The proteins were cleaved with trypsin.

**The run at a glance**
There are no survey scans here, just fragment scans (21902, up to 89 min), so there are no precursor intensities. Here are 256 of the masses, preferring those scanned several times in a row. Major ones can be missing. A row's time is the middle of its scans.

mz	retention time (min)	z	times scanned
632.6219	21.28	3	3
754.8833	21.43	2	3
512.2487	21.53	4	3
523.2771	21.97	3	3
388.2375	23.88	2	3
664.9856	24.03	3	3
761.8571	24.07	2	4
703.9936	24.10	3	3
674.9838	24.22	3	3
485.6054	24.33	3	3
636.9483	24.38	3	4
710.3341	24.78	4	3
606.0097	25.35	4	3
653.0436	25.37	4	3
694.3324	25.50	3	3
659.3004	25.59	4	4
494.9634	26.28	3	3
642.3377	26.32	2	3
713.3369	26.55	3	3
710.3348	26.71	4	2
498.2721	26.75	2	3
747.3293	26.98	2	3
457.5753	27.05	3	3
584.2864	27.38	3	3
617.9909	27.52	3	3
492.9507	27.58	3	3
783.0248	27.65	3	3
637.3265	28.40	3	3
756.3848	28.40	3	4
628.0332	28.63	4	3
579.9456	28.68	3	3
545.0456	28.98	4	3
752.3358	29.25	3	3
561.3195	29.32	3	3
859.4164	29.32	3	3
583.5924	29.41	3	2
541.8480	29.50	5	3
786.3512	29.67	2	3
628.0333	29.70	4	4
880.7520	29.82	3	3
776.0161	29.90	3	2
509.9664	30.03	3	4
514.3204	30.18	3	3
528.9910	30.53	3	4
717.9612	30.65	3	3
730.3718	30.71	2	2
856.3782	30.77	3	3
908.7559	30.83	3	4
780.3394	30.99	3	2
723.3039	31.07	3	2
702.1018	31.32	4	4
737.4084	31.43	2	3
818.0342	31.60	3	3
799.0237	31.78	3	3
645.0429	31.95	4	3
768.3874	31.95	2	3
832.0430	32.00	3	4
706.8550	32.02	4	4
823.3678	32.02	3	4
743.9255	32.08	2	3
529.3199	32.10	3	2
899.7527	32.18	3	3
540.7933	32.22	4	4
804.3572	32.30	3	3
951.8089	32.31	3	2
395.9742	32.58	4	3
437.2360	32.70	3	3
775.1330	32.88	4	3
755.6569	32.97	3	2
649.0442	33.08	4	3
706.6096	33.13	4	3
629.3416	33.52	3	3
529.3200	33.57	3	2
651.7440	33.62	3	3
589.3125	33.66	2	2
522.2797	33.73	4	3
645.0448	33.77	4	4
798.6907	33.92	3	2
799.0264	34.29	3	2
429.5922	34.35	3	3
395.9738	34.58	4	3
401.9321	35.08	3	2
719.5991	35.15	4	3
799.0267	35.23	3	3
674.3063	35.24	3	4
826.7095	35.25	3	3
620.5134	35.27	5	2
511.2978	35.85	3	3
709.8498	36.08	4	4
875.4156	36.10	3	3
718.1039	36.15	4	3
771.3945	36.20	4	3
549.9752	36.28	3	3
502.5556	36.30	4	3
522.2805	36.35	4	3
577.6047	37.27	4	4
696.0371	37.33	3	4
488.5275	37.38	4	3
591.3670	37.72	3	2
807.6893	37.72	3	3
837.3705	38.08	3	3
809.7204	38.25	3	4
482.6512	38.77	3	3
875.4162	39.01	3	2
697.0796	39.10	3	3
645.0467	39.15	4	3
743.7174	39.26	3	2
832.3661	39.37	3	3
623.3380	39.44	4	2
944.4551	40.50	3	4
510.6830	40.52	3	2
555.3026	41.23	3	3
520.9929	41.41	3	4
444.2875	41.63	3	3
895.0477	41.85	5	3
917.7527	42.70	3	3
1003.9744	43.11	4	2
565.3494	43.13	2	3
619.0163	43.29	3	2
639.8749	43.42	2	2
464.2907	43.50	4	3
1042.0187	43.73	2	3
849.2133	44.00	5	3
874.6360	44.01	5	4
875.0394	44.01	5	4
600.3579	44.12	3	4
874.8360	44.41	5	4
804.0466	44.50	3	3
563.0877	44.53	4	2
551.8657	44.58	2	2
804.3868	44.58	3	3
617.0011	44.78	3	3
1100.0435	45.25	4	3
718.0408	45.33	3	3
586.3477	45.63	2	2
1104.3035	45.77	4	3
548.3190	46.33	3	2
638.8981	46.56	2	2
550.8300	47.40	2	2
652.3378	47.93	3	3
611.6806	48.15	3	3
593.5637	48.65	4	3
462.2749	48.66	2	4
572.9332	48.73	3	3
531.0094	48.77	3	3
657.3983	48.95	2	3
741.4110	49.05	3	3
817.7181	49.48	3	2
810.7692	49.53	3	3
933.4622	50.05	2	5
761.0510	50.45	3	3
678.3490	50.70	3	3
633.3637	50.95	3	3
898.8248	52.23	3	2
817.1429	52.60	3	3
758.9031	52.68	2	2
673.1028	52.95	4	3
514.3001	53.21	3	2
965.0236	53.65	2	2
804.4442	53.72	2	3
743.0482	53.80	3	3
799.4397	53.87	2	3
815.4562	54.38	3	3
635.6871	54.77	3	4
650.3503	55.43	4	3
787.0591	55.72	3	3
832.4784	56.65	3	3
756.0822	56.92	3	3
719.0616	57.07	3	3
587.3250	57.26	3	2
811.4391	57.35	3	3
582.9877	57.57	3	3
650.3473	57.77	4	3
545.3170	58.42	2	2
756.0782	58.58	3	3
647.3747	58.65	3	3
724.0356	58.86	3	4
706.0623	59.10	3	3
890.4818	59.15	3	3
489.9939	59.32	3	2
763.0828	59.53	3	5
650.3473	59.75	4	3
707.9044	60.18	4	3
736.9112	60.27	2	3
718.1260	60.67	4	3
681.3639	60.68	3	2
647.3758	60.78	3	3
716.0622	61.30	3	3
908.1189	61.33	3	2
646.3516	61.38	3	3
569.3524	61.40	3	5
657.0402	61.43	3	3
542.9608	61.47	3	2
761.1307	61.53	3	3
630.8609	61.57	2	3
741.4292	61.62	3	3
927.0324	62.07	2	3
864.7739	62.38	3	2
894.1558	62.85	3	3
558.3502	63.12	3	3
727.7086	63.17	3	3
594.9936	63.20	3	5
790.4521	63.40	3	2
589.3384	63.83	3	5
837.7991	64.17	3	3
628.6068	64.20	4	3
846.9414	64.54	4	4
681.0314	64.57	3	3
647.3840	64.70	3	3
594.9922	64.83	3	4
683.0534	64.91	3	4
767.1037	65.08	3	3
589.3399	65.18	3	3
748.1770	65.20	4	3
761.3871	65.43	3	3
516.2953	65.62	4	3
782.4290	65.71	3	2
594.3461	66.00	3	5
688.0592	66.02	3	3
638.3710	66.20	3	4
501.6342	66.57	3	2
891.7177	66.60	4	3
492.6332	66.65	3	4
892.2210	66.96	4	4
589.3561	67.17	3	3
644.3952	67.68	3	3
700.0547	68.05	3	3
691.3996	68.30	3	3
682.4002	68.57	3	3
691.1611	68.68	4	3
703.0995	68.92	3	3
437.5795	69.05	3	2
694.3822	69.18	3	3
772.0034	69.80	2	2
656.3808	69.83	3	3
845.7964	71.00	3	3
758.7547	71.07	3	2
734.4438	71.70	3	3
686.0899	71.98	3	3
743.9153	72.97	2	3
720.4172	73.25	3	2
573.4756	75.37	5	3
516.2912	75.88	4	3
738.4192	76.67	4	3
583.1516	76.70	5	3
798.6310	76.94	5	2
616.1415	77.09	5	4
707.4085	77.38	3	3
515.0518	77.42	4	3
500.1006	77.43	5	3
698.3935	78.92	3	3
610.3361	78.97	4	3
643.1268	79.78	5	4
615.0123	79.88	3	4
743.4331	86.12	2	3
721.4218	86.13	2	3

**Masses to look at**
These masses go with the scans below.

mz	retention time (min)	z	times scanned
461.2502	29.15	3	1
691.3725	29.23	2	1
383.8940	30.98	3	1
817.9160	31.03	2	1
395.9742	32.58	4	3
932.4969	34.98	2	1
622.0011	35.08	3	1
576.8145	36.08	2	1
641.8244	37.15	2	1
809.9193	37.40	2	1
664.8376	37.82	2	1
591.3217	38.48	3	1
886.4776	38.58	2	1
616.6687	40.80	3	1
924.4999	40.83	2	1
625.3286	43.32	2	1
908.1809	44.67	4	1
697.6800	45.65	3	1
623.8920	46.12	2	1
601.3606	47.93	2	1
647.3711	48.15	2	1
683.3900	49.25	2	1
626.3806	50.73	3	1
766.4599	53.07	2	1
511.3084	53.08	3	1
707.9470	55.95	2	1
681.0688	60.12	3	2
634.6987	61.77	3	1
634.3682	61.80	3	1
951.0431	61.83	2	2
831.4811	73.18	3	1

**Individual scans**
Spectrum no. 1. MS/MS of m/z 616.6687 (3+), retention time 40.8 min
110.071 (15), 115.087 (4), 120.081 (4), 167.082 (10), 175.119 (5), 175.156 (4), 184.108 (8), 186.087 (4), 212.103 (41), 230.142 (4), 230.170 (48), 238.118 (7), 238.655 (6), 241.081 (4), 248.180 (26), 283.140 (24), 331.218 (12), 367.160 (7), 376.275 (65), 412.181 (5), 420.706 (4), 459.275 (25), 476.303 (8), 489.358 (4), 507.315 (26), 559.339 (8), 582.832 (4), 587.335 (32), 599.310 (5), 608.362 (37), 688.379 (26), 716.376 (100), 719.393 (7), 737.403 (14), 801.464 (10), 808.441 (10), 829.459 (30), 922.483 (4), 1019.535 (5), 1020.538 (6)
Peptide: (tmt)-TQQEIPNAETMK(tmt) [very strong, 99%]
Labelled peaks: 376.28 [y1] | 507.32 [y2] | 608.36 [y3] | 737.40 [y4] | 808.44 [y5] | 922.48 [y6] | 1019.54 [y7] | 331.22 [b1] | 459.28 [b2] | 587.34 [b3] | 716.38 [b4] | 829.46 [b5] | 719.39 [y4-18] | 559.34 [a3] | 688.38 [a4] | 801.46 [a5] | 184.11 [internal-PN-28] | 186.09 [internal-NA] | 212.10 [internal-PN] | 283.14 [internal-PNA] | 412.18 [internal-PNAE] | 230.17 [cleaved tag] | 1020.54 [y7 isotope]

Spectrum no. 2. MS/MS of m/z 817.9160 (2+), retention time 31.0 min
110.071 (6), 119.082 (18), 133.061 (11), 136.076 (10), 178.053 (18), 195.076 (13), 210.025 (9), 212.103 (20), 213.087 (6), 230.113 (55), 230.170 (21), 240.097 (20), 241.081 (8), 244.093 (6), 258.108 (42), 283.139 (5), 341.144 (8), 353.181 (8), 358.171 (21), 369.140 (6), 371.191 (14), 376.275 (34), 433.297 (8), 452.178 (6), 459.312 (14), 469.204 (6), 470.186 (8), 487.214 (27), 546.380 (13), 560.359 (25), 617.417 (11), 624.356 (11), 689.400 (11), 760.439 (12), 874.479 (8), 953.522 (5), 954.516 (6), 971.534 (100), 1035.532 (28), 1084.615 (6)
Peptide: TQQEIPNAETM(ox)K(tmt) [very strong, 99%]
Labelled peaks: 376.28 [y1] | 624.36 [y3] | 1035.53 [y7] | 230.11 [b2] | 358.17 [b3] | 487.21 [b4] | 459.31 [y2-64] | 560.36 [y3-64] | 689.40 [y4-64] | 760.44 [y5-64] | 874.48 [y6-64] | 971.53 [y7-64] | 1084.62 [y8-64] | 212.10 [b2-18] | 213.09 [b2-17] | 341.14 [b3-17] | 469.20 [b4-18] | 470.19 [b4-17] | 283.14 [internal-PNA] | 353.18 [internal-QEI-18] | 371.19 [internal-QEI] | 230.17 [cleaved tag]

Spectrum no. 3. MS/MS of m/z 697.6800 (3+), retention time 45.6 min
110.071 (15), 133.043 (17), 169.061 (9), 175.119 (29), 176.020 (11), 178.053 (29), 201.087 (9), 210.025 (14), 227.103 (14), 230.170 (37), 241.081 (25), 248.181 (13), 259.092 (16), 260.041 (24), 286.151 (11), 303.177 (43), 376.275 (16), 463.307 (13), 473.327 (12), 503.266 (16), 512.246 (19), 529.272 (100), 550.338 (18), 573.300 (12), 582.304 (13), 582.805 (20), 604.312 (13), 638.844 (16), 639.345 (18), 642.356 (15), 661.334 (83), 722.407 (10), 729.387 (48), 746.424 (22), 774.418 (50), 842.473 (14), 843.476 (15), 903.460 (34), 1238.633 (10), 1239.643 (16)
Peptide: (tmt)-SGETGIEEGC(cam)LSIPEQR [very strong, 99%]
Labelled peaks: 175.12 [y1] | 303.18 [y2] | 529.27 [y4] | 642.36 [y5] | 729.39 [y6] | 842.47 [y7] | 503.27 [b3] | 604.31 [b4] | 661.33 [b5] | 774.42 [b6] | 903.46 [b7] | 286.15 [y2-17] | 512.25 [y4-17] | 746.42 [a6] | 227.10 [internal-PE] | 241.08 [internal-EE-18] | 259.09 [internal-EE] | 133.04 [C(cam) immonium] | 230.17 [cleaved tag] | 843.48 [y7 isotope]

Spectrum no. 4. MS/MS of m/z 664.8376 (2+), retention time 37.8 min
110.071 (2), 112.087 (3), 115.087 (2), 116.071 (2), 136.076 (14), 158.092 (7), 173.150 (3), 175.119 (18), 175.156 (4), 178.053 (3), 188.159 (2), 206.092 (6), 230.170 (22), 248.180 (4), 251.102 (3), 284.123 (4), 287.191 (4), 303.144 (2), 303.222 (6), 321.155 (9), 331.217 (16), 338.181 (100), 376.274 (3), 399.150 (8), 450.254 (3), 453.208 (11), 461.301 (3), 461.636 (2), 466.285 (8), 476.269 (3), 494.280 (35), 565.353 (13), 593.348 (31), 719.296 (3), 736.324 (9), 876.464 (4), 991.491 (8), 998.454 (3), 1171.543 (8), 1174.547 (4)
Peptide: (tmt)-TYVPADDYR [very strong, 99%]
Labelled peaks: 175.12 [y1] | 338.18 [y2] | 453.21 [y3] | 736.32 [y6] | 998.45 [y8] | 331.22 [b1] | 494.28 [b2] | 593.35 [b3] | 876.46 [b6] | 991.49 [b7] | 158.09 [y1-17] | 321.16 [y2-17] | 719.30 [y6-17] | 476.27 [b2-18] | 303.22 [a1] | 466.29 [a2] | 565.35 [a3] | 284.12 [internal-PAD] | 399.15 [internal-PADD] | 112.09 [R-17 immonium] | 136.08 [Y immonium] | 230.17 [cleaved tag]

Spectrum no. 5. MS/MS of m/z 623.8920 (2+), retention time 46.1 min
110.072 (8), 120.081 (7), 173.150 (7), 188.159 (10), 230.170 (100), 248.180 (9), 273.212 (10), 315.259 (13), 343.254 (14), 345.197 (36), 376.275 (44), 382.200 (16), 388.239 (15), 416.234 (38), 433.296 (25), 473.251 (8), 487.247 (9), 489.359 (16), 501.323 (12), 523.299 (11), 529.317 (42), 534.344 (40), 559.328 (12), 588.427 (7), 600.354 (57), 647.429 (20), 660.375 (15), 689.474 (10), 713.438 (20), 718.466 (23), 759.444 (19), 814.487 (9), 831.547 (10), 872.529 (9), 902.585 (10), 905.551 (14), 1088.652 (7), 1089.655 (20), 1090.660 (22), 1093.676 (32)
Peptide: (tmt)-DALAITGK(tmt) [very strong, 99%]
Labelled peaks: 376.28 [y1] | 433.30 [y2] | 534.34 [y3] | 647.43 [y4] | 718.47 [y5] | 831.55 [y6] | 902.59 [y7] | 345.20 [b1] | 416.23 [b2] | 529.32 [b3] | 600.35 [b4] | 713.44 [b5] | 814.49 [b6] | 388.24 [a2] | 501.32 [a3] | 230.17 [cleaved tag]

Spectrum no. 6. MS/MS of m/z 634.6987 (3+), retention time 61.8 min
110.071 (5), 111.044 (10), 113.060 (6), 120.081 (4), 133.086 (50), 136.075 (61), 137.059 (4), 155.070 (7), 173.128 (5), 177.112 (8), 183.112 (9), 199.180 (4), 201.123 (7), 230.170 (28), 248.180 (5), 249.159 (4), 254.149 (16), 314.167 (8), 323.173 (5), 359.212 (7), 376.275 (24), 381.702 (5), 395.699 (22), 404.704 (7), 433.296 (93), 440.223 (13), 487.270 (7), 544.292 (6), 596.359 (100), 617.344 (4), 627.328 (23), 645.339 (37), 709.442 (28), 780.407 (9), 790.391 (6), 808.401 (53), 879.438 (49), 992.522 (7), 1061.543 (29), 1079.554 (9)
Peptide: (tmt)-EQGTYALSLIYGK(tmt) via the M+1 peak [very strong, 99%]
Labelled peaks: 376.28 [y1] | 433.30 [y2] | 596.36 [y3] | 709.44 [y4] | 359.21 [b1] | 487.27 [b2] | 544.29 [b3] | 645.34 [b4] | 808.40 [b5] | 879.44 [b6] | 992.52 [b7] | 1079.55 [b8] | 627.33 [b4-18] | 790.39 [b5-18] | 1061.54 [b8-18] | 617.34 [a4] | 780.41 [a5] | 173.13 [internal-LS-28] | 183.11 [internal-LS-18] | 201.12 [internal-LS] | 136.08 [Y immonium] | 230.17 [cleaved tag]

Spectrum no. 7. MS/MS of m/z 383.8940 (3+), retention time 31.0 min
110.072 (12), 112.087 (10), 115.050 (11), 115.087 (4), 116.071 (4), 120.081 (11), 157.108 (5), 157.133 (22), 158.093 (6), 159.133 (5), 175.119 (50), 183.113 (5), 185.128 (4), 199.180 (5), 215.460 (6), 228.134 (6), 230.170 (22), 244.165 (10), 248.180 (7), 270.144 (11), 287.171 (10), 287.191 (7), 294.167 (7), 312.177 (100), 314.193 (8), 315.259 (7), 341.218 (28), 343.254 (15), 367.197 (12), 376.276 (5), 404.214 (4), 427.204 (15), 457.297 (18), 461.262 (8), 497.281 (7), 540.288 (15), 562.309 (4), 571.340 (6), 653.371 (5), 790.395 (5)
Peptide: (tmt)-INNTFRR [strong, 95%]
Labelled peaks: 175.12 [y1] | 404.21 [y6^2] | 343.25 [b1] | 457.30 [b2] | 571.34 [b3] | 157.11 [y1-18] | 158.09 [y1-17] | 314.19 [y2-17] | 461.26 [y3-17] | 562.31 [y4-17] | 790.40 [y6-17] | 315.26 [a1] | 112.09 [R-17 immonium] | 120.08 [F immonium] | 230.17 [cleaved tag]

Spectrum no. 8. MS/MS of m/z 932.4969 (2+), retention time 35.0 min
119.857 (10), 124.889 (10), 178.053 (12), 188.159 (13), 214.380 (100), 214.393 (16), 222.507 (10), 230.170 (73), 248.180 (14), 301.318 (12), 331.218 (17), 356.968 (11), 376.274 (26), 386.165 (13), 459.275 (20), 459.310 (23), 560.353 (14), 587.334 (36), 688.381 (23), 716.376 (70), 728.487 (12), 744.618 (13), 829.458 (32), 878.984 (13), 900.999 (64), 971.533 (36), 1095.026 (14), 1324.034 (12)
Relative to scan 2, this peptide measures about 229.16 Da heavier. Shared peaks include scan 2's y1. Shifted by that mass: scan 2's b2 to 459.28, b3 to 587.33, b4 to 716.38.
Peptide: (tmt)-TQQEIPNAETM(ox)K(tmt) [very strong, 99%]
Labelled peaks: 376.27 [y1] | 331.22 [b1] | 459.28 [b2] | 587.33 [b3] | 716.38 [b4] | 829.46 [b5] | 459.31 [y2-64] | 971.53 [y7-64] | 688.38 [a4] | 386.17 [internal-QQE] | 230.17 [cleaved tag]

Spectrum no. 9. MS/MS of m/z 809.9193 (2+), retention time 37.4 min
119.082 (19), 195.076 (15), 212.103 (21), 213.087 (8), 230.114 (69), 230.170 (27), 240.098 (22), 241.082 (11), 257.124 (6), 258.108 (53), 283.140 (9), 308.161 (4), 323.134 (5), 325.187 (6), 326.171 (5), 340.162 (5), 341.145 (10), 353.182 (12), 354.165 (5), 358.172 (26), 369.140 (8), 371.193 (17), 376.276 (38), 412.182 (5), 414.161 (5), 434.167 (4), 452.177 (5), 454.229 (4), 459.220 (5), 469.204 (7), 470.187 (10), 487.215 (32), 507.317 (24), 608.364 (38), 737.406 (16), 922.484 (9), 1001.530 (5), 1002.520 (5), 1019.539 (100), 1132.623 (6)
Against scan 1, the neutral mass is about 229.16 Da lighter. Shared peaks include that scan's y1, y2, y3, y4, y6 and y7. Shifted by that mass: that scan's b2 to 230.11, b3 to 358.17, b4 to 487.22.
Peptide: TQQEIPNAETMK(tmt) [very strong, 99%]
Labelled peaks: 376.28 [y1] | 507.32 [y2] | 608.36 [y3] | 737.41 [y4] | 922.48 [y6] | 1019.54 [y7] | 1132.62 [y8] | 230.11 [b2] | 358.17 [b3] | 487.22 [b4] | 1001.53 [y7-18] | 1002.52 [y7-17] | 212.10 [b2-18] | 213.09 [b2-17] | 340.16 [b3-18] | 341.15 [b3-17] | 469.20 [b4-18] | 470.19 [b4-17] | 459.22 [a4] | 240.10 [internal-QE-18] | 257.12 [internal-QQ] | 258.11 [internal-QE] | 283.14 [internal-PNA] | 325.19 [internal-IPN] | 353.18 [internal-QEI-18] | 371.19 [internal-QEI] | 412.18 [internal-PNAE] | 454.23 [internal-EIPN] | 230.17 [cleaved tag]

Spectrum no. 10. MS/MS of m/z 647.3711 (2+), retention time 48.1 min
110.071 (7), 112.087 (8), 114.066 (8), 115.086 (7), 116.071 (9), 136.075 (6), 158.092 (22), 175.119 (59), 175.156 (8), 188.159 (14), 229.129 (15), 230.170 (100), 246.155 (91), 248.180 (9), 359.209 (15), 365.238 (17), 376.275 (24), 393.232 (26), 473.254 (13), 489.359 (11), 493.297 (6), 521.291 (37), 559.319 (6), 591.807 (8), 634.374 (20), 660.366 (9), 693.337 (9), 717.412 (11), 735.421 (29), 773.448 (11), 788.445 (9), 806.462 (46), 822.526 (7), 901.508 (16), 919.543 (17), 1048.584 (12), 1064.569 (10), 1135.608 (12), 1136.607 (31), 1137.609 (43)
Peptide: (tmt)-YQLTALEAR [very strong, 99%]
Labelled peaks: 175.12 [y1] | 246.16 [y2] | 559.32 [y5] | 660.37 [y6] | 773.45 [y7] | 901.51 [y8] | 393.23 [b1] | 521.29 [b2] | 634.37 [b3] | 735.42 [b4] | 806.46 [b5] | 919.54 [b6] | 1048.58 [b7] | 158.09 [y1-17] | 229.13 [y2-17] | 717.41 [b4-18] | 788.45 [b5-18] | 365.24 [a1] | 493.30 [a2] | 112.09 [R-17 immonium] | 136.08 [Y immonium] | 230.17 [cleaved tag]

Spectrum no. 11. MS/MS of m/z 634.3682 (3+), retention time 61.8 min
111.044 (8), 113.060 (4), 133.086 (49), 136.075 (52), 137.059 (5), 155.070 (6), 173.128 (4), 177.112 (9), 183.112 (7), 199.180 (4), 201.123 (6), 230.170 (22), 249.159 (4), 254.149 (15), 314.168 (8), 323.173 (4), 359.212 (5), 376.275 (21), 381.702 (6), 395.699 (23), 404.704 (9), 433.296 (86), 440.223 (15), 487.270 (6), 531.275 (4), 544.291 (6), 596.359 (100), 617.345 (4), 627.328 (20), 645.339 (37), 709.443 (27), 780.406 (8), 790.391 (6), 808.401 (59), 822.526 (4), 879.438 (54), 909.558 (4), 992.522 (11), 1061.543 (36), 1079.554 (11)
Peptide: (tmt)-EQGTYALSLIYGK(tmt) [strong, 90%]
Labelled peaks: 376.28 [y1] | 433.30 [y2] | 596.36 [y3] | 709.44 [y4] | 822.53 [y5] | 909.56 [y6] | 359.21 [b1] | 487.27 [b2] | 544.29 [b3] | 645.34 [b4] | 808.40 [b5] | 879.44 [b6] | 992.52 [b7] | 1079.55 [b8] | 627.33 [b4-18] | 790.39 [b5-18] | 1061.54 [b8-18] | 617.35 [a4] | 780.41 [a5] | 173.13 [internal-LS-28] | 183.11 [internal-LS-18] | 201.12 [internal-LS] | 136.08 [Y immonium] | 230.17 [cleaved tag]

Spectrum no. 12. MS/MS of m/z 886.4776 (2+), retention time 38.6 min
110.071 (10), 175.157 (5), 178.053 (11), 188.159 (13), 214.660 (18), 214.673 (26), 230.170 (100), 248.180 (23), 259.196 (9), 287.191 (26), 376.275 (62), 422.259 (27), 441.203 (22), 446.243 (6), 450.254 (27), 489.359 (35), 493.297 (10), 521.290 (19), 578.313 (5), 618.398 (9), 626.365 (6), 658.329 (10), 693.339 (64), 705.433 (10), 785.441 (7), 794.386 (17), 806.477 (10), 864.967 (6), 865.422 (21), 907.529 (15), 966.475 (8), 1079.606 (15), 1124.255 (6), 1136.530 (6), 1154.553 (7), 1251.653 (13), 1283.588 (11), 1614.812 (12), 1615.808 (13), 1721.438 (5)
Peptide: (tmt)-GYAGDTATTSEIK(tmt) [very strong, 99%]
Labelled peaks: 376.28 [y1] | 489.36 [y2] | 618.40 [y3] | 705.43 [y4] | 806.48 [y5] | 907.53 [y6] | 1079.61 [y8] | 1251.65 [y10] | 287.19 [b1] | 450.25 [b2] | 521.29 [b3] | 578.31 [b4] | 693.34 [b5] | 794.39 [b6] | 865.42 [b7] | 966.48 [b8] | 1154.55 [b10] | 1283.59 [b11] | 1136.53 [b10-18] | 259.20 [a1] | 422.26 [a2] | 493.30 [a3] | 230.17 [cleaved tag]

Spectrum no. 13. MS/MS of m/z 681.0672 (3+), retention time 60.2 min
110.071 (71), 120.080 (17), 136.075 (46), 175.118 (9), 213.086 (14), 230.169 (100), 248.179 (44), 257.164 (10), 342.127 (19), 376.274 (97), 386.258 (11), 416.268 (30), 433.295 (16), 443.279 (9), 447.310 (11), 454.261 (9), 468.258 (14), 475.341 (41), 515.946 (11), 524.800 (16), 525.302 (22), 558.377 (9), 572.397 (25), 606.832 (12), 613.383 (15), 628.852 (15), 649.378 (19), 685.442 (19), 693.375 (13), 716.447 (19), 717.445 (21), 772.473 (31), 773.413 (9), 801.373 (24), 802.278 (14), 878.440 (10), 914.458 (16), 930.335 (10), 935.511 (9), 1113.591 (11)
Peptide: (tmt)-RLESGYLYLGSPVK(tmt) via the M+1 peak [moderate, 80%]
Labelled peaks: 376.27 [y1] | 475.34 [y2] | 572.40 [y3] | 716.45 [y5] | 935.51 [b6] | 468.26 [b6^2] | 524.80 [b7^2] | 136.08 [Y immonium] | 230.17 [cleaved tag] | 525.30 [b7^2 isotope] | 717.45 [y5 isotope]

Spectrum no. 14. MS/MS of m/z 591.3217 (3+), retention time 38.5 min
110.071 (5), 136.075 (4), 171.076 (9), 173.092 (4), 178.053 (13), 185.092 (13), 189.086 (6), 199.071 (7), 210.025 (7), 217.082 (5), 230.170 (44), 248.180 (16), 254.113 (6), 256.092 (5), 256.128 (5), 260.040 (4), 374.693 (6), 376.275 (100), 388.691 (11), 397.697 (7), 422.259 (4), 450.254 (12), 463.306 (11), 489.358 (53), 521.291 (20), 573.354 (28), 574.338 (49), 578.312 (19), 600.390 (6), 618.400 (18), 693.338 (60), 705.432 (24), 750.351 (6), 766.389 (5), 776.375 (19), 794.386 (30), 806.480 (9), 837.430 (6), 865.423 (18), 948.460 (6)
Same neutral mass as scan 12, in a different charge state and at about the same time. Recurring here: scan 12's b5, b6, b7, y1, y2, y3, y4 and y5.
Peptide: (tmt)-GYAGDTATTSEIK(tmt) [very strong, 99%]
Labelled peaks: 376.28 [y1] | 489.36 [y2] | 618.40 [y3] | 705.43 [y4] | 806.48 [y5] | 450.25 [b2] | 521.29 [b3] | 578.31 [b4] | 693.34 [b5] | 794.39 [b6] | 865.42 [b7] | 600.39 [y3-18] | 776.38 [b6-18] | 948.46 [b8-18] | 422.26 [a2] | 766.39 [a6] | 837.43 [a7] | 171.08 [internal-TS-18] | 173.09 [internal-TA] | 189.09 [internal-TS] | 199.07 [internal-DT-18] | 217.08 [internal-DT] | 136.08 [Y immonium] | 230.17 [cleaved tag]

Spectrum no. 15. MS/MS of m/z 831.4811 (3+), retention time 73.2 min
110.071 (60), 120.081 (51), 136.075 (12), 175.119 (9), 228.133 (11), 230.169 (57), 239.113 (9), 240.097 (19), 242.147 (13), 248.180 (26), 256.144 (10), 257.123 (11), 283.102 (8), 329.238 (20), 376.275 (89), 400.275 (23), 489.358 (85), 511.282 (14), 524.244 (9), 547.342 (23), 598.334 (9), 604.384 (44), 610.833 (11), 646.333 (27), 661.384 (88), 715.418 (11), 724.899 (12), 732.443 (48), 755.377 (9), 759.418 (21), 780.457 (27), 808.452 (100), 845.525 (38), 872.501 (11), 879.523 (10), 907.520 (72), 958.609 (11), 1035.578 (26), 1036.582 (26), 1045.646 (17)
Peptide: (tmt)-VAFNFVQQGNLSLLQDIK(tmt) [very strong, 99%]
Labelled peaks: 376.28 [y1] | 489.36 [y2] | 604.38 [y3] | 732.44 [y4] | 845.53 [y5] | 958.61 [y6] | 1045.65 [y7] | 329.24 [b1] | 400.28 [b2] | 547.34 [b3] | 661.38 [b4] | 808.45 [b5] | 907.52 [b6] | 1035.58 [b7] | 715.42 [y4-17] | 780.46 [a5] | 879.52 [a6] | 228.13 [internal-VQ] | 242.15 [internal-LQ] | 257.12 [internal-QQ] | 120.08 [F immonium] | 230.17 [cleaved tag] | 1036.58 [b7 isotope]

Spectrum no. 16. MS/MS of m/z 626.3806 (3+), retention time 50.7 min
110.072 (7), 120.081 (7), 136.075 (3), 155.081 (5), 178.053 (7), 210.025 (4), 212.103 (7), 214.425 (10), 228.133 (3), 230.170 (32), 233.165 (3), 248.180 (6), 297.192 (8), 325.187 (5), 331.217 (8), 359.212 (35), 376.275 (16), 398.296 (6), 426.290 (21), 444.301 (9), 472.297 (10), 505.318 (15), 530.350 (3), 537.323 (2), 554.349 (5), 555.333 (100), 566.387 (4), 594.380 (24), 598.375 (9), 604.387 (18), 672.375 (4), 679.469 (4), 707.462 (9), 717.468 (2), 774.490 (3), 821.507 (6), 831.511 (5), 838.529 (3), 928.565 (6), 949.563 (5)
Peptide: (tmt)-PVPALNQPGGIVEK(tmt) [very strong, 99%]
Labelled peaks: 376.28 [y1] | 505.32 [y2] | 604.39 [y3] | 717.47 [y4] | 774.49 [y5] | 831.51 [y6] | 928.57 [y7] | 426.29 [b2] | 594.38 [b4] | 707.46 [b5] | 821.51 [b6] | 949.56 [b7] | 398.30 [a2] | 566.39 [a4] | 679.47 [a5] | 212.10 [internal-PGG] | 228.13 [internal-GGI] | 325.19 [internal-PGGI] | 230.17 [cleaved tag]

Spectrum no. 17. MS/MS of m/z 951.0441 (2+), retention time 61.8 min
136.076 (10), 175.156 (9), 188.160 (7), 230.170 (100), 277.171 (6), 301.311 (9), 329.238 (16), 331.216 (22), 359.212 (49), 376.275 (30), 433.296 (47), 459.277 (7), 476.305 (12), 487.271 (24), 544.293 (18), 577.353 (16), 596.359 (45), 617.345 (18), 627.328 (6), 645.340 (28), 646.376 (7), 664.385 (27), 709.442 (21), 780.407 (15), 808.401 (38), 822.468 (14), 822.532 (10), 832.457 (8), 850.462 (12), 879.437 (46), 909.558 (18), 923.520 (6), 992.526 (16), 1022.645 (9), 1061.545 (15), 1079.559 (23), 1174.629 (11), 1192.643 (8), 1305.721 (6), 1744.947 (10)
The same neutral mass as scan 11, in a different charge state and at about the same time. Recurring here: scan 11's b7, b8, y1, y2, y3, y4, y5 and y6.
Peptide: (tmt)-EQGTYALSLIYGK(tmt) [very strong, 99%]
Labelled peaks: 376.28 [y1] | 433.30 [y2] | 596.36 [y3] | 709.44 [y4] | 822.53 [y5] | 909.56 [y6] | 1022.65 [y7] | 359.21 [b1] | 487.27 [b2] | 544.29 [b3] | 645.34 [b4] | 808.40 [b5] | 879.44 [b6] | 992.53 [b7] | 1079.56 [b8] | 1192.64 [b9] | 1305.72 [b10] | 627.33 [b4-18] | 1061.55 [b8-18] | 1174.63 [b9-18] | 331.22 [a1] | 459.28 [a2] | 617.35 [a4] | 780.41 [a5] | 136.08 [Y immonium] | 230.17 [cleaved tag]

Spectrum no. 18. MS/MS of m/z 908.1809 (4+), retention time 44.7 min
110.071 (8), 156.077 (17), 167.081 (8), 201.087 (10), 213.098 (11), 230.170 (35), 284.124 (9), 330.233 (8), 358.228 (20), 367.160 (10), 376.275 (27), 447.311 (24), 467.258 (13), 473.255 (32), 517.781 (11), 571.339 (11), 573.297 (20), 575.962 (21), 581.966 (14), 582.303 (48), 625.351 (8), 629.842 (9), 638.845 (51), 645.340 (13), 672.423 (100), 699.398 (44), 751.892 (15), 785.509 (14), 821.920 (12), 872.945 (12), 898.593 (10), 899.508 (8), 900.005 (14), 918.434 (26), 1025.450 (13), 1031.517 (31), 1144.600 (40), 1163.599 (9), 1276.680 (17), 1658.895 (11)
Peptide: (tmt)-QAAAQPHTEIPEGTTAEEAGIGDTPSLEDEAAGH [strong, 90%]
Labelled peaks: 156.08 [y1] | 213.10 [y2] | 1025.45 [y10] | 358.23 [b1] | 571.34 [b4] | 699.40 [b5] | 467.26 [b7^2] | 517.78 [b8^2] | 1163.60 [b9] | 582.30 [b9^2] | 1276.68 [b10] | 638.85 [b10^2] | 751.89 [b12^2] | 573.30 [b9-18^2] | 629.84 [b10-18^2] | 821.92 [b14-18^2] | 872.95 [b15-17^2] | 330.23 [a1] | 201.09 [internal-AE] | 284.12 [internal-PEG] | 110.07 [H immonium] | 230.17 [cleaved tag]

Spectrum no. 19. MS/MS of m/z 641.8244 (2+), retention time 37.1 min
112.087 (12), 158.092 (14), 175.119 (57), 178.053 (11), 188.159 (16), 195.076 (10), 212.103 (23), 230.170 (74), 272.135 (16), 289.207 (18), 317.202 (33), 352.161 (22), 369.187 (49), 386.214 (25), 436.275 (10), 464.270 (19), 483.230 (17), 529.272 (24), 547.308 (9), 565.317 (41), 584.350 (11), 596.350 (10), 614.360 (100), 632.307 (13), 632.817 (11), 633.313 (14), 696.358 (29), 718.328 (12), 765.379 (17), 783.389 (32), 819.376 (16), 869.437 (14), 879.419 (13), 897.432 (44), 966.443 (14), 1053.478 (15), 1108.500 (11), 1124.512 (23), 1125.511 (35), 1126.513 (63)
Peptide: (tmt)-SFTMSNPNR [very strong, 99%]
Labelled peaks: 175.12 [y1] | 386.21 [y3] | 718.33 [y6] | 819.38 [y7] | 966.44 [y8] | 317.20 [b1] | 464.27 [b2] | 565.32 [b3] | 696.36 [b4] | 783.39 [b5] | 897.43 [b6] | 158.09 [y1-17] | 272.14 [y2-17] | 369.19 [y3-17] | 483.23 [y4-17] | 547.31 [b3-18] | 765.38 [b5-18] | 879.42 [b6-18] | 289.21 [a1] | 436.28 [a2] | 869.44 [a6] | 632.82 [prec-18^2] | 633.31 [prec-17^2] | 212.10 [internal-NP] | 112.09 [R-17 immonium] | 230.17 [cleaved tag]

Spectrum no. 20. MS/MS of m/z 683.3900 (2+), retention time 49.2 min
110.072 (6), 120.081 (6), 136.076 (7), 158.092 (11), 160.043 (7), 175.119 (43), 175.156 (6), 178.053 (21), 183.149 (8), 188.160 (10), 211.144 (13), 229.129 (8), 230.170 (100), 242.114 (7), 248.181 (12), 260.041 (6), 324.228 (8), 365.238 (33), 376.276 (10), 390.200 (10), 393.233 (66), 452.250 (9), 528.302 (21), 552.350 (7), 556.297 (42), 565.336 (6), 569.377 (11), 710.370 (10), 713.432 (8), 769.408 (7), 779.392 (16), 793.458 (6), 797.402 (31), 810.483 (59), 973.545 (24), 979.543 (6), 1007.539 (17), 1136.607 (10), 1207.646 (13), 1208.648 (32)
Peptide: (tmt)-YYPGSPLIAR [very strong, 99%]
Labelled peaks: 175.12 [y1] | 569.38 [y5] | 713.43 [y7] | 810.48 [y8] | 973.55 [y9] | 393.23 [b1] | 556.30 [b2] | 710.37 [b4] | 797.40 [b5] | 1007.54 [b7] | 158.09 [y1-17] | 229.13 [y2-17] | 552.35 [y5-17] | 793.46 [y8-17] | 779.39 [b5-18] | 365.24 [a1] | 528.30 [a2] | 769.41 [a5] | 979.54 [a7] | 183.15 [internal-PL-28] | 211.14 [internal-PL] | 242.11 [internal-PGS] | 324.23 [internal-PLI] | 452.25 [internal-PGSPL] | 565.34 [internal-PGSPLI] | 136.08 [Y immonium] | 230.17 [cleaved tag]

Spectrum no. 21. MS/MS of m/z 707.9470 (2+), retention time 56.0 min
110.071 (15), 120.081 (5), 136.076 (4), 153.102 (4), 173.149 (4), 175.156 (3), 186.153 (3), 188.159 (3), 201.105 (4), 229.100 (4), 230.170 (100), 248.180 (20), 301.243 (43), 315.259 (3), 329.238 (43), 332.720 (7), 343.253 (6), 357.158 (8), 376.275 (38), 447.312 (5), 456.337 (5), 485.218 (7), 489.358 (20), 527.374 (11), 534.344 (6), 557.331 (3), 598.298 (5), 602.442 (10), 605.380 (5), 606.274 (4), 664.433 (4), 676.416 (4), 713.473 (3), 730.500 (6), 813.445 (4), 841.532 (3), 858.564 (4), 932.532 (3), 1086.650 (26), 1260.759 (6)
Peptide: (tmt)-VPMQQLLK(tmt) [very strong, 99%]
Labelled peaks: 376.28 [y1] | 489.36 [y2] | 602.44 [y3] | 730.50 [y4] | 858.56 [y5] | 1086.65 [y7] | 329.24 [b1] | 557.33 [b3] | 813.45 [b5] | 713.47 [y4-17] | 841.53 [y5-17] | 301.24 [a1] | 201.11 [internal-PM-28] | 229.10 [internal-PM] | 357.16 [internal-PMQ] | 485.22 [internal-PMQQ] | 598.30 [internal-PMQQL] | 230.17 [cleaved tag]

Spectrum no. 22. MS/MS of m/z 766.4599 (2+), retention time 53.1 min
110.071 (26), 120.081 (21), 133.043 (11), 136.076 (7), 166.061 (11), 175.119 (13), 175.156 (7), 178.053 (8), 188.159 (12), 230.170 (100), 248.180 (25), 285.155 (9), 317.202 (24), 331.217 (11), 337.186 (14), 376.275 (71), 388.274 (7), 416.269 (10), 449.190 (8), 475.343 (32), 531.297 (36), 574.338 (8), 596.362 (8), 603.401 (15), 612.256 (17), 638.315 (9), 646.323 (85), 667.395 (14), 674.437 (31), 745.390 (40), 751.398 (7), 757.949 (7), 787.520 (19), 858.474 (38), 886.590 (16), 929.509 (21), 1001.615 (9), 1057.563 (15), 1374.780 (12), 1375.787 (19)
Peptide: (tmt)-SVDDVIAQVK(tmt) [very strong, 99%]
Labelled peaks: 376.28 [y1] | 475.34 [y2] | 603.40 [y3] | 674.44 [y4] | 787.52 [y5] | 886.59 [y6] | 1001.62 [y7] | 317.20 [b1] | 416.27 [b2] | 531.30 [b3] | 646.32 [b4] | 745.39 [b5] | 858.47 [b6] | 929.51 [b7] | 1057.56 [b8] | 388.27 [a2] | 757.95 [prec-17^2] | 230.17 [cleaved tag]

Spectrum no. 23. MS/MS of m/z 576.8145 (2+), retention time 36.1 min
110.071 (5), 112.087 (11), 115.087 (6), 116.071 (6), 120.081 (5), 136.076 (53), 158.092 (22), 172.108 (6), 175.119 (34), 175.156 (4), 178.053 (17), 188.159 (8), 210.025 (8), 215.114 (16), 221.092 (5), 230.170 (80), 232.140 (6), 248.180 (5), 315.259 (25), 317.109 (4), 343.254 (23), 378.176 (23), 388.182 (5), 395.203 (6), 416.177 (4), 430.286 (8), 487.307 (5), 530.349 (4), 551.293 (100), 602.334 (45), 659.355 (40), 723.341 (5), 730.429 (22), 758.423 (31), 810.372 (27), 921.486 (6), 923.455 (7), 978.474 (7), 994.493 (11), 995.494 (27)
Peptide: (tmt)-ISGDGVYGR [very strong, 99%]
Labelled peaks: 175.12 [y1] | 232.14 [y2] | 395.20 [y3] | 551.29 [y5] | 723.34 [y7] | 810.37 [y8] | 343.25 [b1] | 430.29 [b2] | 487.31 [b3] | 602.33 [b4] | 659.36 [b5] | 758.42 [b6] | 921.49 [b7] | 158.09 [y1-17] | 215.11 [y2-17] | 378.18 [y3-17] | 315.26 [a1] | 730.43 [a6] | 221.09 [internal-YG] | 317.11 [internal-SGDG] | 112.09 [R-17 immonium] | 136.08 [Y immonium] | 230.17 [cleaved tag]

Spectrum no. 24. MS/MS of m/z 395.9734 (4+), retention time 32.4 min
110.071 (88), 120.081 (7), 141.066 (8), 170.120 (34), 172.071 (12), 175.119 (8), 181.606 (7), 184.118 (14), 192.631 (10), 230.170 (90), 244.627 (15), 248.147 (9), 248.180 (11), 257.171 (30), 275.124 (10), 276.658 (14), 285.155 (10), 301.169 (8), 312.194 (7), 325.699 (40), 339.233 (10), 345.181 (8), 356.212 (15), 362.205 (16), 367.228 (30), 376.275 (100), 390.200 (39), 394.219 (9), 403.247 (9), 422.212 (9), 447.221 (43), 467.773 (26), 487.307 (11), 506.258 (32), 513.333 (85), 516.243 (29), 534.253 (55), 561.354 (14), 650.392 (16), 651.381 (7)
Peptide: (tmt)-C(cam)GSLGNIHHK(tmt) [very strong, 99%]
Labelled peaks: 376.28 [y1] | 513.33 [y2] | 257.17 [y2^2] | 650.39 [y3] | 325.70 [y3^2] | 467.77 [y6^2] | 390.20 [b1] | 447.22 [b2] | 534.25 [b3] | 516.24 [b3-18] | 362.21 [a1] | 506.26 [a3] | 172.07 [internal-GN] | 275.12 [internal-HH] | 285.16 [internal-LGN] | 422.21 [internal-GNIH] | 110.07 [H immonium] | 230.17 [cleaved tag]

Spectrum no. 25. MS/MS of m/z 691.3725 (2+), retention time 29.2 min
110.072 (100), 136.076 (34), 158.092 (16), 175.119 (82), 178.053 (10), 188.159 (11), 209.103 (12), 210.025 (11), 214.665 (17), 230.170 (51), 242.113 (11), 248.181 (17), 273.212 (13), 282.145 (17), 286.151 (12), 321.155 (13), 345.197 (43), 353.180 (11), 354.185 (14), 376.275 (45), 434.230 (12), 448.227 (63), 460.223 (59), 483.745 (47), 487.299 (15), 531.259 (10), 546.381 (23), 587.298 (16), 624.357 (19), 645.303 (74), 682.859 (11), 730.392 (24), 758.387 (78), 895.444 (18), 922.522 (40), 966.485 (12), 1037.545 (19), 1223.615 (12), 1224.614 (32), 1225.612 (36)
Peptide: (tmt)-DDANIHAIQR [very strong, 99%]
Labelled peaks: 175.12 [y1] | 487.30 [y4] | 624.36 [y5] | 922.52 [y8] | 1037.55 [y9] | 345.20 [b1] | 460.22 [b2] | 531.26 [b3] | 645.30 [b4] | 758.39 [b5] | 895.44 [b6] | 448.23 [b6^2] | 966.49 [b7] | 483.75 [b7^2] | 158.09 [y1-17] | 286.15 [y2-17] | 730.39 [a5] | 682.86 [prec-17^2] | 209.10 [internal-HA] | 110.07 [H immonium] | 230.17 [cleaved tag]

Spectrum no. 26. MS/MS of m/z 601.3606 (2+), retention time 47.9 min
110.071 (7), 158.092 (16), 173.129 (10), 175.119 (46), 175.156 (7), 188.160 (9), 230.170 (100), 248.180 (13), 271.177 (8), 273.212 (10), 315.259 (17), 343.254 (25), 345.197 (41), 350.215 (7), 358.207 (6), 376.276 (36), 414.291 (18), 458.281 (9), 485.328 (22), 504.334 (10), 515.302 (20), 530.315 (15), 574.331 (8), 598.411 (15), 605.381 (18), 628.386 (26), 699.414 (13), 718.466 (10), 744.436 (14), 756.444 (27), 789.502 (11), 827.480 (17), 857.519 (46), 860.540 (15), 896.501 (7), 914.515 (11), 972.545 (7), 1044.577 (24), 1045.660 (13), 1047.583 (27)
Peptide: (tmt)-DLGLAGASLR [very strong, 99%]
Labelled peaks: 175.12 [y1] | 574.33 [y6] | 744.44 [y8] | 857.52 [y9] | 345.20 [b1] | 458.28 [b2] | 515.30 [b3] | 628.39 [b4] | 756.44 [b6] | 827.48 [b7] | 914.52 [b8] | 158.09 [y1-17] | 271.18 [y2-17] | 358.21 [y3-17] | 896.50 [b8-18] | 230.17 [cleaved tag]

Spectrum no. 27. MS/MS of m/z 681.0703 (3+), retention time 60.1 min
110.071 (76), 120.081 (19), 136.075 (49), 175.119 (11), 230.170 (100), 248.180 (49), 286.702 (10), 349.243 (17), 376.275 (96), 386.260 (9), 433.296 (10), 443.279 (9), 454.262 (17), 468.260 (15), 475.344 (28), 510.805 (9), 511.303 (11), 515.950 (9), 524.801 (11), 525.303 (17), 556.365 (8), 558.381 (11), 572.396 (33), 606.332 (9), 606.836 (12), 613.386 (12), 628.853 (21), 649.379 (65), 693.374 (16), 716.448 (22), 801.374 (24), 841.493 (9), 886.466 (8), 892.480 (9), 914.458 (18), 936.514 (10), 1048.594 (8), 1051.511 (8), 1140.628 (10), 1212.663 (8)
Peptide: (tmt)-RLESGYLYLGSPVK(tmt) via the M+1 peak [very strong, 99%]
Labelled peaks: 376.28 [y1] | 475.34 [y2] | 572.40 [y3] | 286.70 [y3^2] | 716.45 [y5] | 468.26 [b6^2] | 1048.59 [b7] | 524.80 [b7^2] | 606.33 [b8^2] | 136.08 [Y immonium] | 230.17 [cleaved tag] | 525.30 [b7^2 isotope] | 606.84 [b8^2 isotope]

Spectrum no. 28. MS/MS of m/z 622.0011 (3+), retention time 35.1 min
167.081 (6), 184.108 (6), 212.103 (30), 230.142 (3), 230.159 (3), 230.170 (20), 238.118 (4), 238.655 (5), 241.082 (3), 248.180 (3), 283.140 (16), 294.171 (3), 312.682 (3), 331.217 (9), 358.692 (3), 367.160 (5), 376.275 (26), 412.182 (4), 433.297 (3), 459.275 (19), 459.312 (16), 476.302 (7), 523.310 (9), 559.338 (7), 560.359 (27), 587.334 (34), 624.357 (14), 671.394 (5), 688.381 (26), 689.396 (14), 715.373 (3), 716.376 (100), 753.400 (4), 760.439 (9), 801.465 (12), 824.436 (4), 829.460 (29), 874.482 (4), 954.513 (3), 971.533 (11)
The same neutral mass as scan 8, at another charge and at about the same time. Shared peaks include that scan's b1, b2, b3, b4, b5 and y1.
Peptide: (tmt)-TQQEIPNAETM(ox)K(tmt) [very strong, 99%]
Labelled peaks: 376.28 [y1] | 523.31 [y2] | 624.36 [y3] | 312.68 [y3^2] | 753.40 [y4] | 824.44 [y5] | 331.22 [b1] | 459.28 [b2] | 587.33 [b3] | 716.38 [b4] | 829.46 [b5] | 459.31 [y2-64] | 560.36 [y3-64] | 760.44 [y5-64] | 874.48 [y6-64] | 971.53 [y7-64] | 559.34 [a3] | 688.38 [a4] | 801.47 [a5] | 184.11 [internal-PN-28] | 212.10 [internal-PN] | 283.14 [internal-PNA] | 412.18 [internal-PNAE] | 230.17 [cleaved tag]

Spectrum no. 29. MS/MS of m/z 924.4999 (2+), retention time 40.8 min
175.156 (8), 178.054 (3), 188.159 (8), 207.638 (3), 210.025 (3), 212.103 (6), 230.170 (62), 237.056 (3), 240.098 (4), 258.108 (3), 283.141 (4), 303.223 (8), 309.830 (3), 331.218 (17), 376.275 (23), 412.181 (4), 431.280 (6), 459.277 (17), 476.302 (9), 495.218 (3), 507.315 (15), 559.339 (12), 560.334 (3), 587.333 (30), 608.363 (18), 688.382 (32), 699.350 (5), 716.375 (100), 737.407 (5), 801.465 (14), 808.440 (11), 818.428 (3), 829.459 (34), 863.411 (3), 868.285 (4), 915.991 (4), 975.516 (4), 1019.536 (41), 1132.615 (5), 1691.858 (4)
Same neutral mass as scan 1, at another charge and at about the same time. Shared peaks include that scan's b4, b5, y1, y2, y3, y4, y5 and y7.
Peptide: (tmt)-TQQEIPNAETMK(tmt) [very strong, 99%]
Labelled peaks: 376.28 [y1] | 507.32 [y2] | 608.36 [y3] | 737.41 [y4] | 808.44 [y5] | 1019.54 [y7] | 1132.62 [y8] | 331.22 [b1] | 459.28 [b2] | 587.33 [b3] | 716.38 [b4] | 829.46 [b5] | 699.35 [b4-17] | 303.22 [a1] | 431.28 [a2] | 559.34 [a3] | 688.38 [a4] | 801.47 [a5] | 915.99 [prec-17^2] | 212.10 [internal-PN] | 240.10 [internal-QE-18] | 258.11 [internal-QE] | 283.14 [internal-PNA] | 412.18 [internal-PNAE] | 230.17 [cleaved tag]

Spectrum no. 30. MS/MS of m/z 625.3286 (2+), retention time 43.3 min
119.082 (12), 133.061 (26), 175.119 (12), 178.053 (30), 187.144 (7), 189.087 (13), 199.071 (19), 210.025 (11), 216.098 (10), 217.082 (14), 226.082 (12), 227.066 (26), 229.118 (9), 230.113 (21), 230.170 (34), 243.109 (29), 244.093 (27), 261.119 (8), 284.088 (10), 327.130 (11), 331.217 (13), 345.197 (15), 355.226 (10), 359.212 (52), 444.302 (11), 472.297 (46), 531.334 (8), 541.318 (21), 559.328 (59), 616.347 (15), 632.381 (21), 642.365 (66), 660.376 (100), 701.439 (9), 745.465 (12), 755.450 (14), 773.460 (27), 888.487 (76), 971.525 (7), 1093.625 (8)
Peptide: (tmt)-ELSTLDTQN [very strong, 99%]
Labelled peaks: 133.06 [y1] | 261.12 [y2] | 359.21 [b1] | 472.30 [b2] | 559.33 [b3] | 660.38 [b4] | 773.46 [b5] | 888.49 [b6] | 243.11 [y2-18] | 244.09 [y2-17] | 541.32 [b3-18] | 642.37 [b4-18] | 755.45 [b5-18] | 971.53 [b7-18] | 331.22 [a1] | 444.30 [a2] | 531.33 [a3] | 632.38 [a4] | 745.47 [a5] | 189.09 [internal-ST] | 199.07 [internal-DT-18] | 217.08 [internal-DT] | 229.12 [internal-LD] | 230.11 [internal-TQ] | 230.17 [cleaved tag]

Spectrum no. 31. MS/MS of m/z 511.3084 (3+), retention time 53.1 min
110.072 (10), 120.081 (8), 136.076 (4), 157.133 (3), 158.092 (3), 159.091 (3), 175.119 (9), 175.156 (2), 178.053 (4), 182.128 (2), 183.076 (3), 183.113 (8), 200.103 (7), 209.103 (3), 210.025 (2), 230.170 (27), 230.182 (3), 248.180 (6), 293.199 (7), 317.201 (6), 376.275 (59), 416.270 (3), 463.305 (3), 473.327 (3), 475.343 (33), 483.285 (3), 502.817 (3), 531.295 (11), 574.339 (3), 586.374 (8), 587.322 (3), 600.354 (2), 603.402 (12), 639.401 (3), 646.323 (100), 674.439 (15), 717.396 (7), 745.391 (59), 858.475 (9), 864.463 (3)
The same neutral mass as scan 22, at another charge and at about the same time. The peaks in common include scan 22's b3, b4, b5, b6, y1, y2, y3 and y4.
Peptide: (tmt)-SVDDVIAQVK(tmt) [very strong, 99%]
Labelled peaks: 376.28 [y1] | 475.34 [y2] | 603.40 [y3] | 674.44 [y4] | 317.20 [b1] | 416.27 [b2] | 531.30 [b3] | 646.32 [b4] | 745.39 [b5] | 858.48 [b6] | 586.37 [y3-17] | 717.40 [a5] | 200.10 [internal-AQ] | 230.17 [cleaved tag]

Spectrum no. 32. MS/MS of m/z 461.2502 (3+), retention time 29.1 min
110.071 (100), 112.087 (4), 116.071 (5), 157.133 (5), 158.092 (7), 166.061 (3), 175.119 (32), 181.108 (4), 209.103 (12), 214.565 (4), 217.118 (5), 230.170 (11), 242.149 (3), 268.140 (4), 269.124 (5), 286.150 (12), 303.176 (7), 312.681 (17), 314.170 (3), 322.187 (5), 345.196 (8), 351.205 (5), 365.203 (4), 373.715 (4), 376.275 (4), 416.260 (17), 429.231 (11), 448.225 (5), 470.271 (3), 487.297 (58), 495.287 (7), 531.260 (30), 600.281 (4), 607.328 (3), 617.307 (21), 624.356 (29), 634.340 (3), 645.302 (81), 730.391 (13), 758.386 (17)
The same neutral mass as scan 25, in a different charge state and at about the same time. The peaks in common include that scan's b1, b3, b4, b5, b6^2, y1, y4 and y5.
Peptide: (tmt)-DDANIHAIQR [very strong, 99%]
Labelled peaks: 175.12 [y1] | 303.18 [y2] | 416.26 [y3] | 487.30 [y4] | 624.36 [y5] | 312.68 [y5^2] | 345.20 [b1] | 531.26 [b3] | 645.30 [b4] | 758.39 [b5] | 448.23 [b6^2] | 158.09 [y1-17] | 286.15 [y2-17] | 470.27 [y4-17] | 607.33 [y5-17] | 617.31 [a4] | 730.39 [a5] | 181.11 [internal-HA-28] | 209.10 [internal-HA] | 242.15 [internal-IQ] | 322.19 [internal-IHA] | 110.07 [H immonium] | 112.09 [R-17 immonium] | 230.17 [cleaved tag]

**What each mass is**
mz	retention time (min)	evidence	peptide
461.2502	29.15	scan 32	(tmt)-DDANIHAIQR
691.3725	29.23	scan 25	(tmt)-DDANIHAIQR
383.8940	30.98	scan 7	(tmt)-INNTFRR
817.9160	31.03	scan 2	TQQEIPNAETM(ox)K(tmt)
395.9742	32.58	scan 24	(tmt)-C(cam)GSLGNIHHK(tmt)
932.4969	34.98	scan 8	(tmt)-TQQEIPNAETM(ox)K(tmt)
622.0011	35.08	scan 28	(tmt)-TQQEIPNAETM(ox)K(tmt)
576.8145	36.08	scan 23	(tmt)-ISGDGVYGR
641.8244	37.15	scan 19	(tmt)-SFTMSNPNR
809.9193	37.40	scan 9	TQQEIPNAETMK(tmt)
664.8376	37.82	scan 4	(tmt)-TYVPADDYR
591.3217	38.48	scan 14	(tmt)-GYAGDTATTSEIK(tmt)
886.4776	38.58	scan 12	(tmt)-GYAGDTATTSEIK(tmt)
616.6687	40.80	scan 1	(tmt)-TQQEIPNAETMK(tmt)
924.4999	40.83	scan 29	(tmt)-TQQEIPNAETMK(tmt)
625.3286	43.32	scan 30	(tmt)-ELSTLDTQN
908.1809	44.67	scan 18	(tmt)-QAAAQPHTEIPEGTTAEEAGIGDTPSLEDEAAGH
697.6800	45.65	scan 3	(tmt)-SGETGIEEGC(cam)LSIPEQR
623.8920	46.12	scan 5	(tmt)-DALAITGK(tmt)
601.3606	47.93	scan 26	(tmt)-DLGLAGASLR
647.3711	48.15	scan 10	(tmt)-YQLTALEAR
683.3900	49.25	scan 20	(tmt)-YYPGSPLIAR
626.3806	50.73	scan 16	(tmt)-PVPALNQPGGIVEK(tmt)
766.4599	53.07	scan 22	(tmt)-SVDDVIAQVK(tmt)
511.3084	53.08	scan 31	(tmt)-SVDDVIAQVK(tmt)
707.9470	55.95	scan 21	(tmt)-VPMQQLLK(tmt)
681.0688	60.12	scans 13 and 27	(tmt)-RLESGYLYLGSPVK(tmt) via the M+1 peak
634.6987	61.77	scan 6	(tmt)-EQGTYALSLIYGK(tmt) via the M+1 peak
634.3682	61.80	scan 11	(tmt)-EQGTYALSLIYGK(tmt)
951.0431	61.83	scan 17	(tmt)-EQGTYALSLIYGK(tmt)
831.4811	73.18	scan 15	(tmt)-VAFNFVQQGNLSLLQDIK(tmt)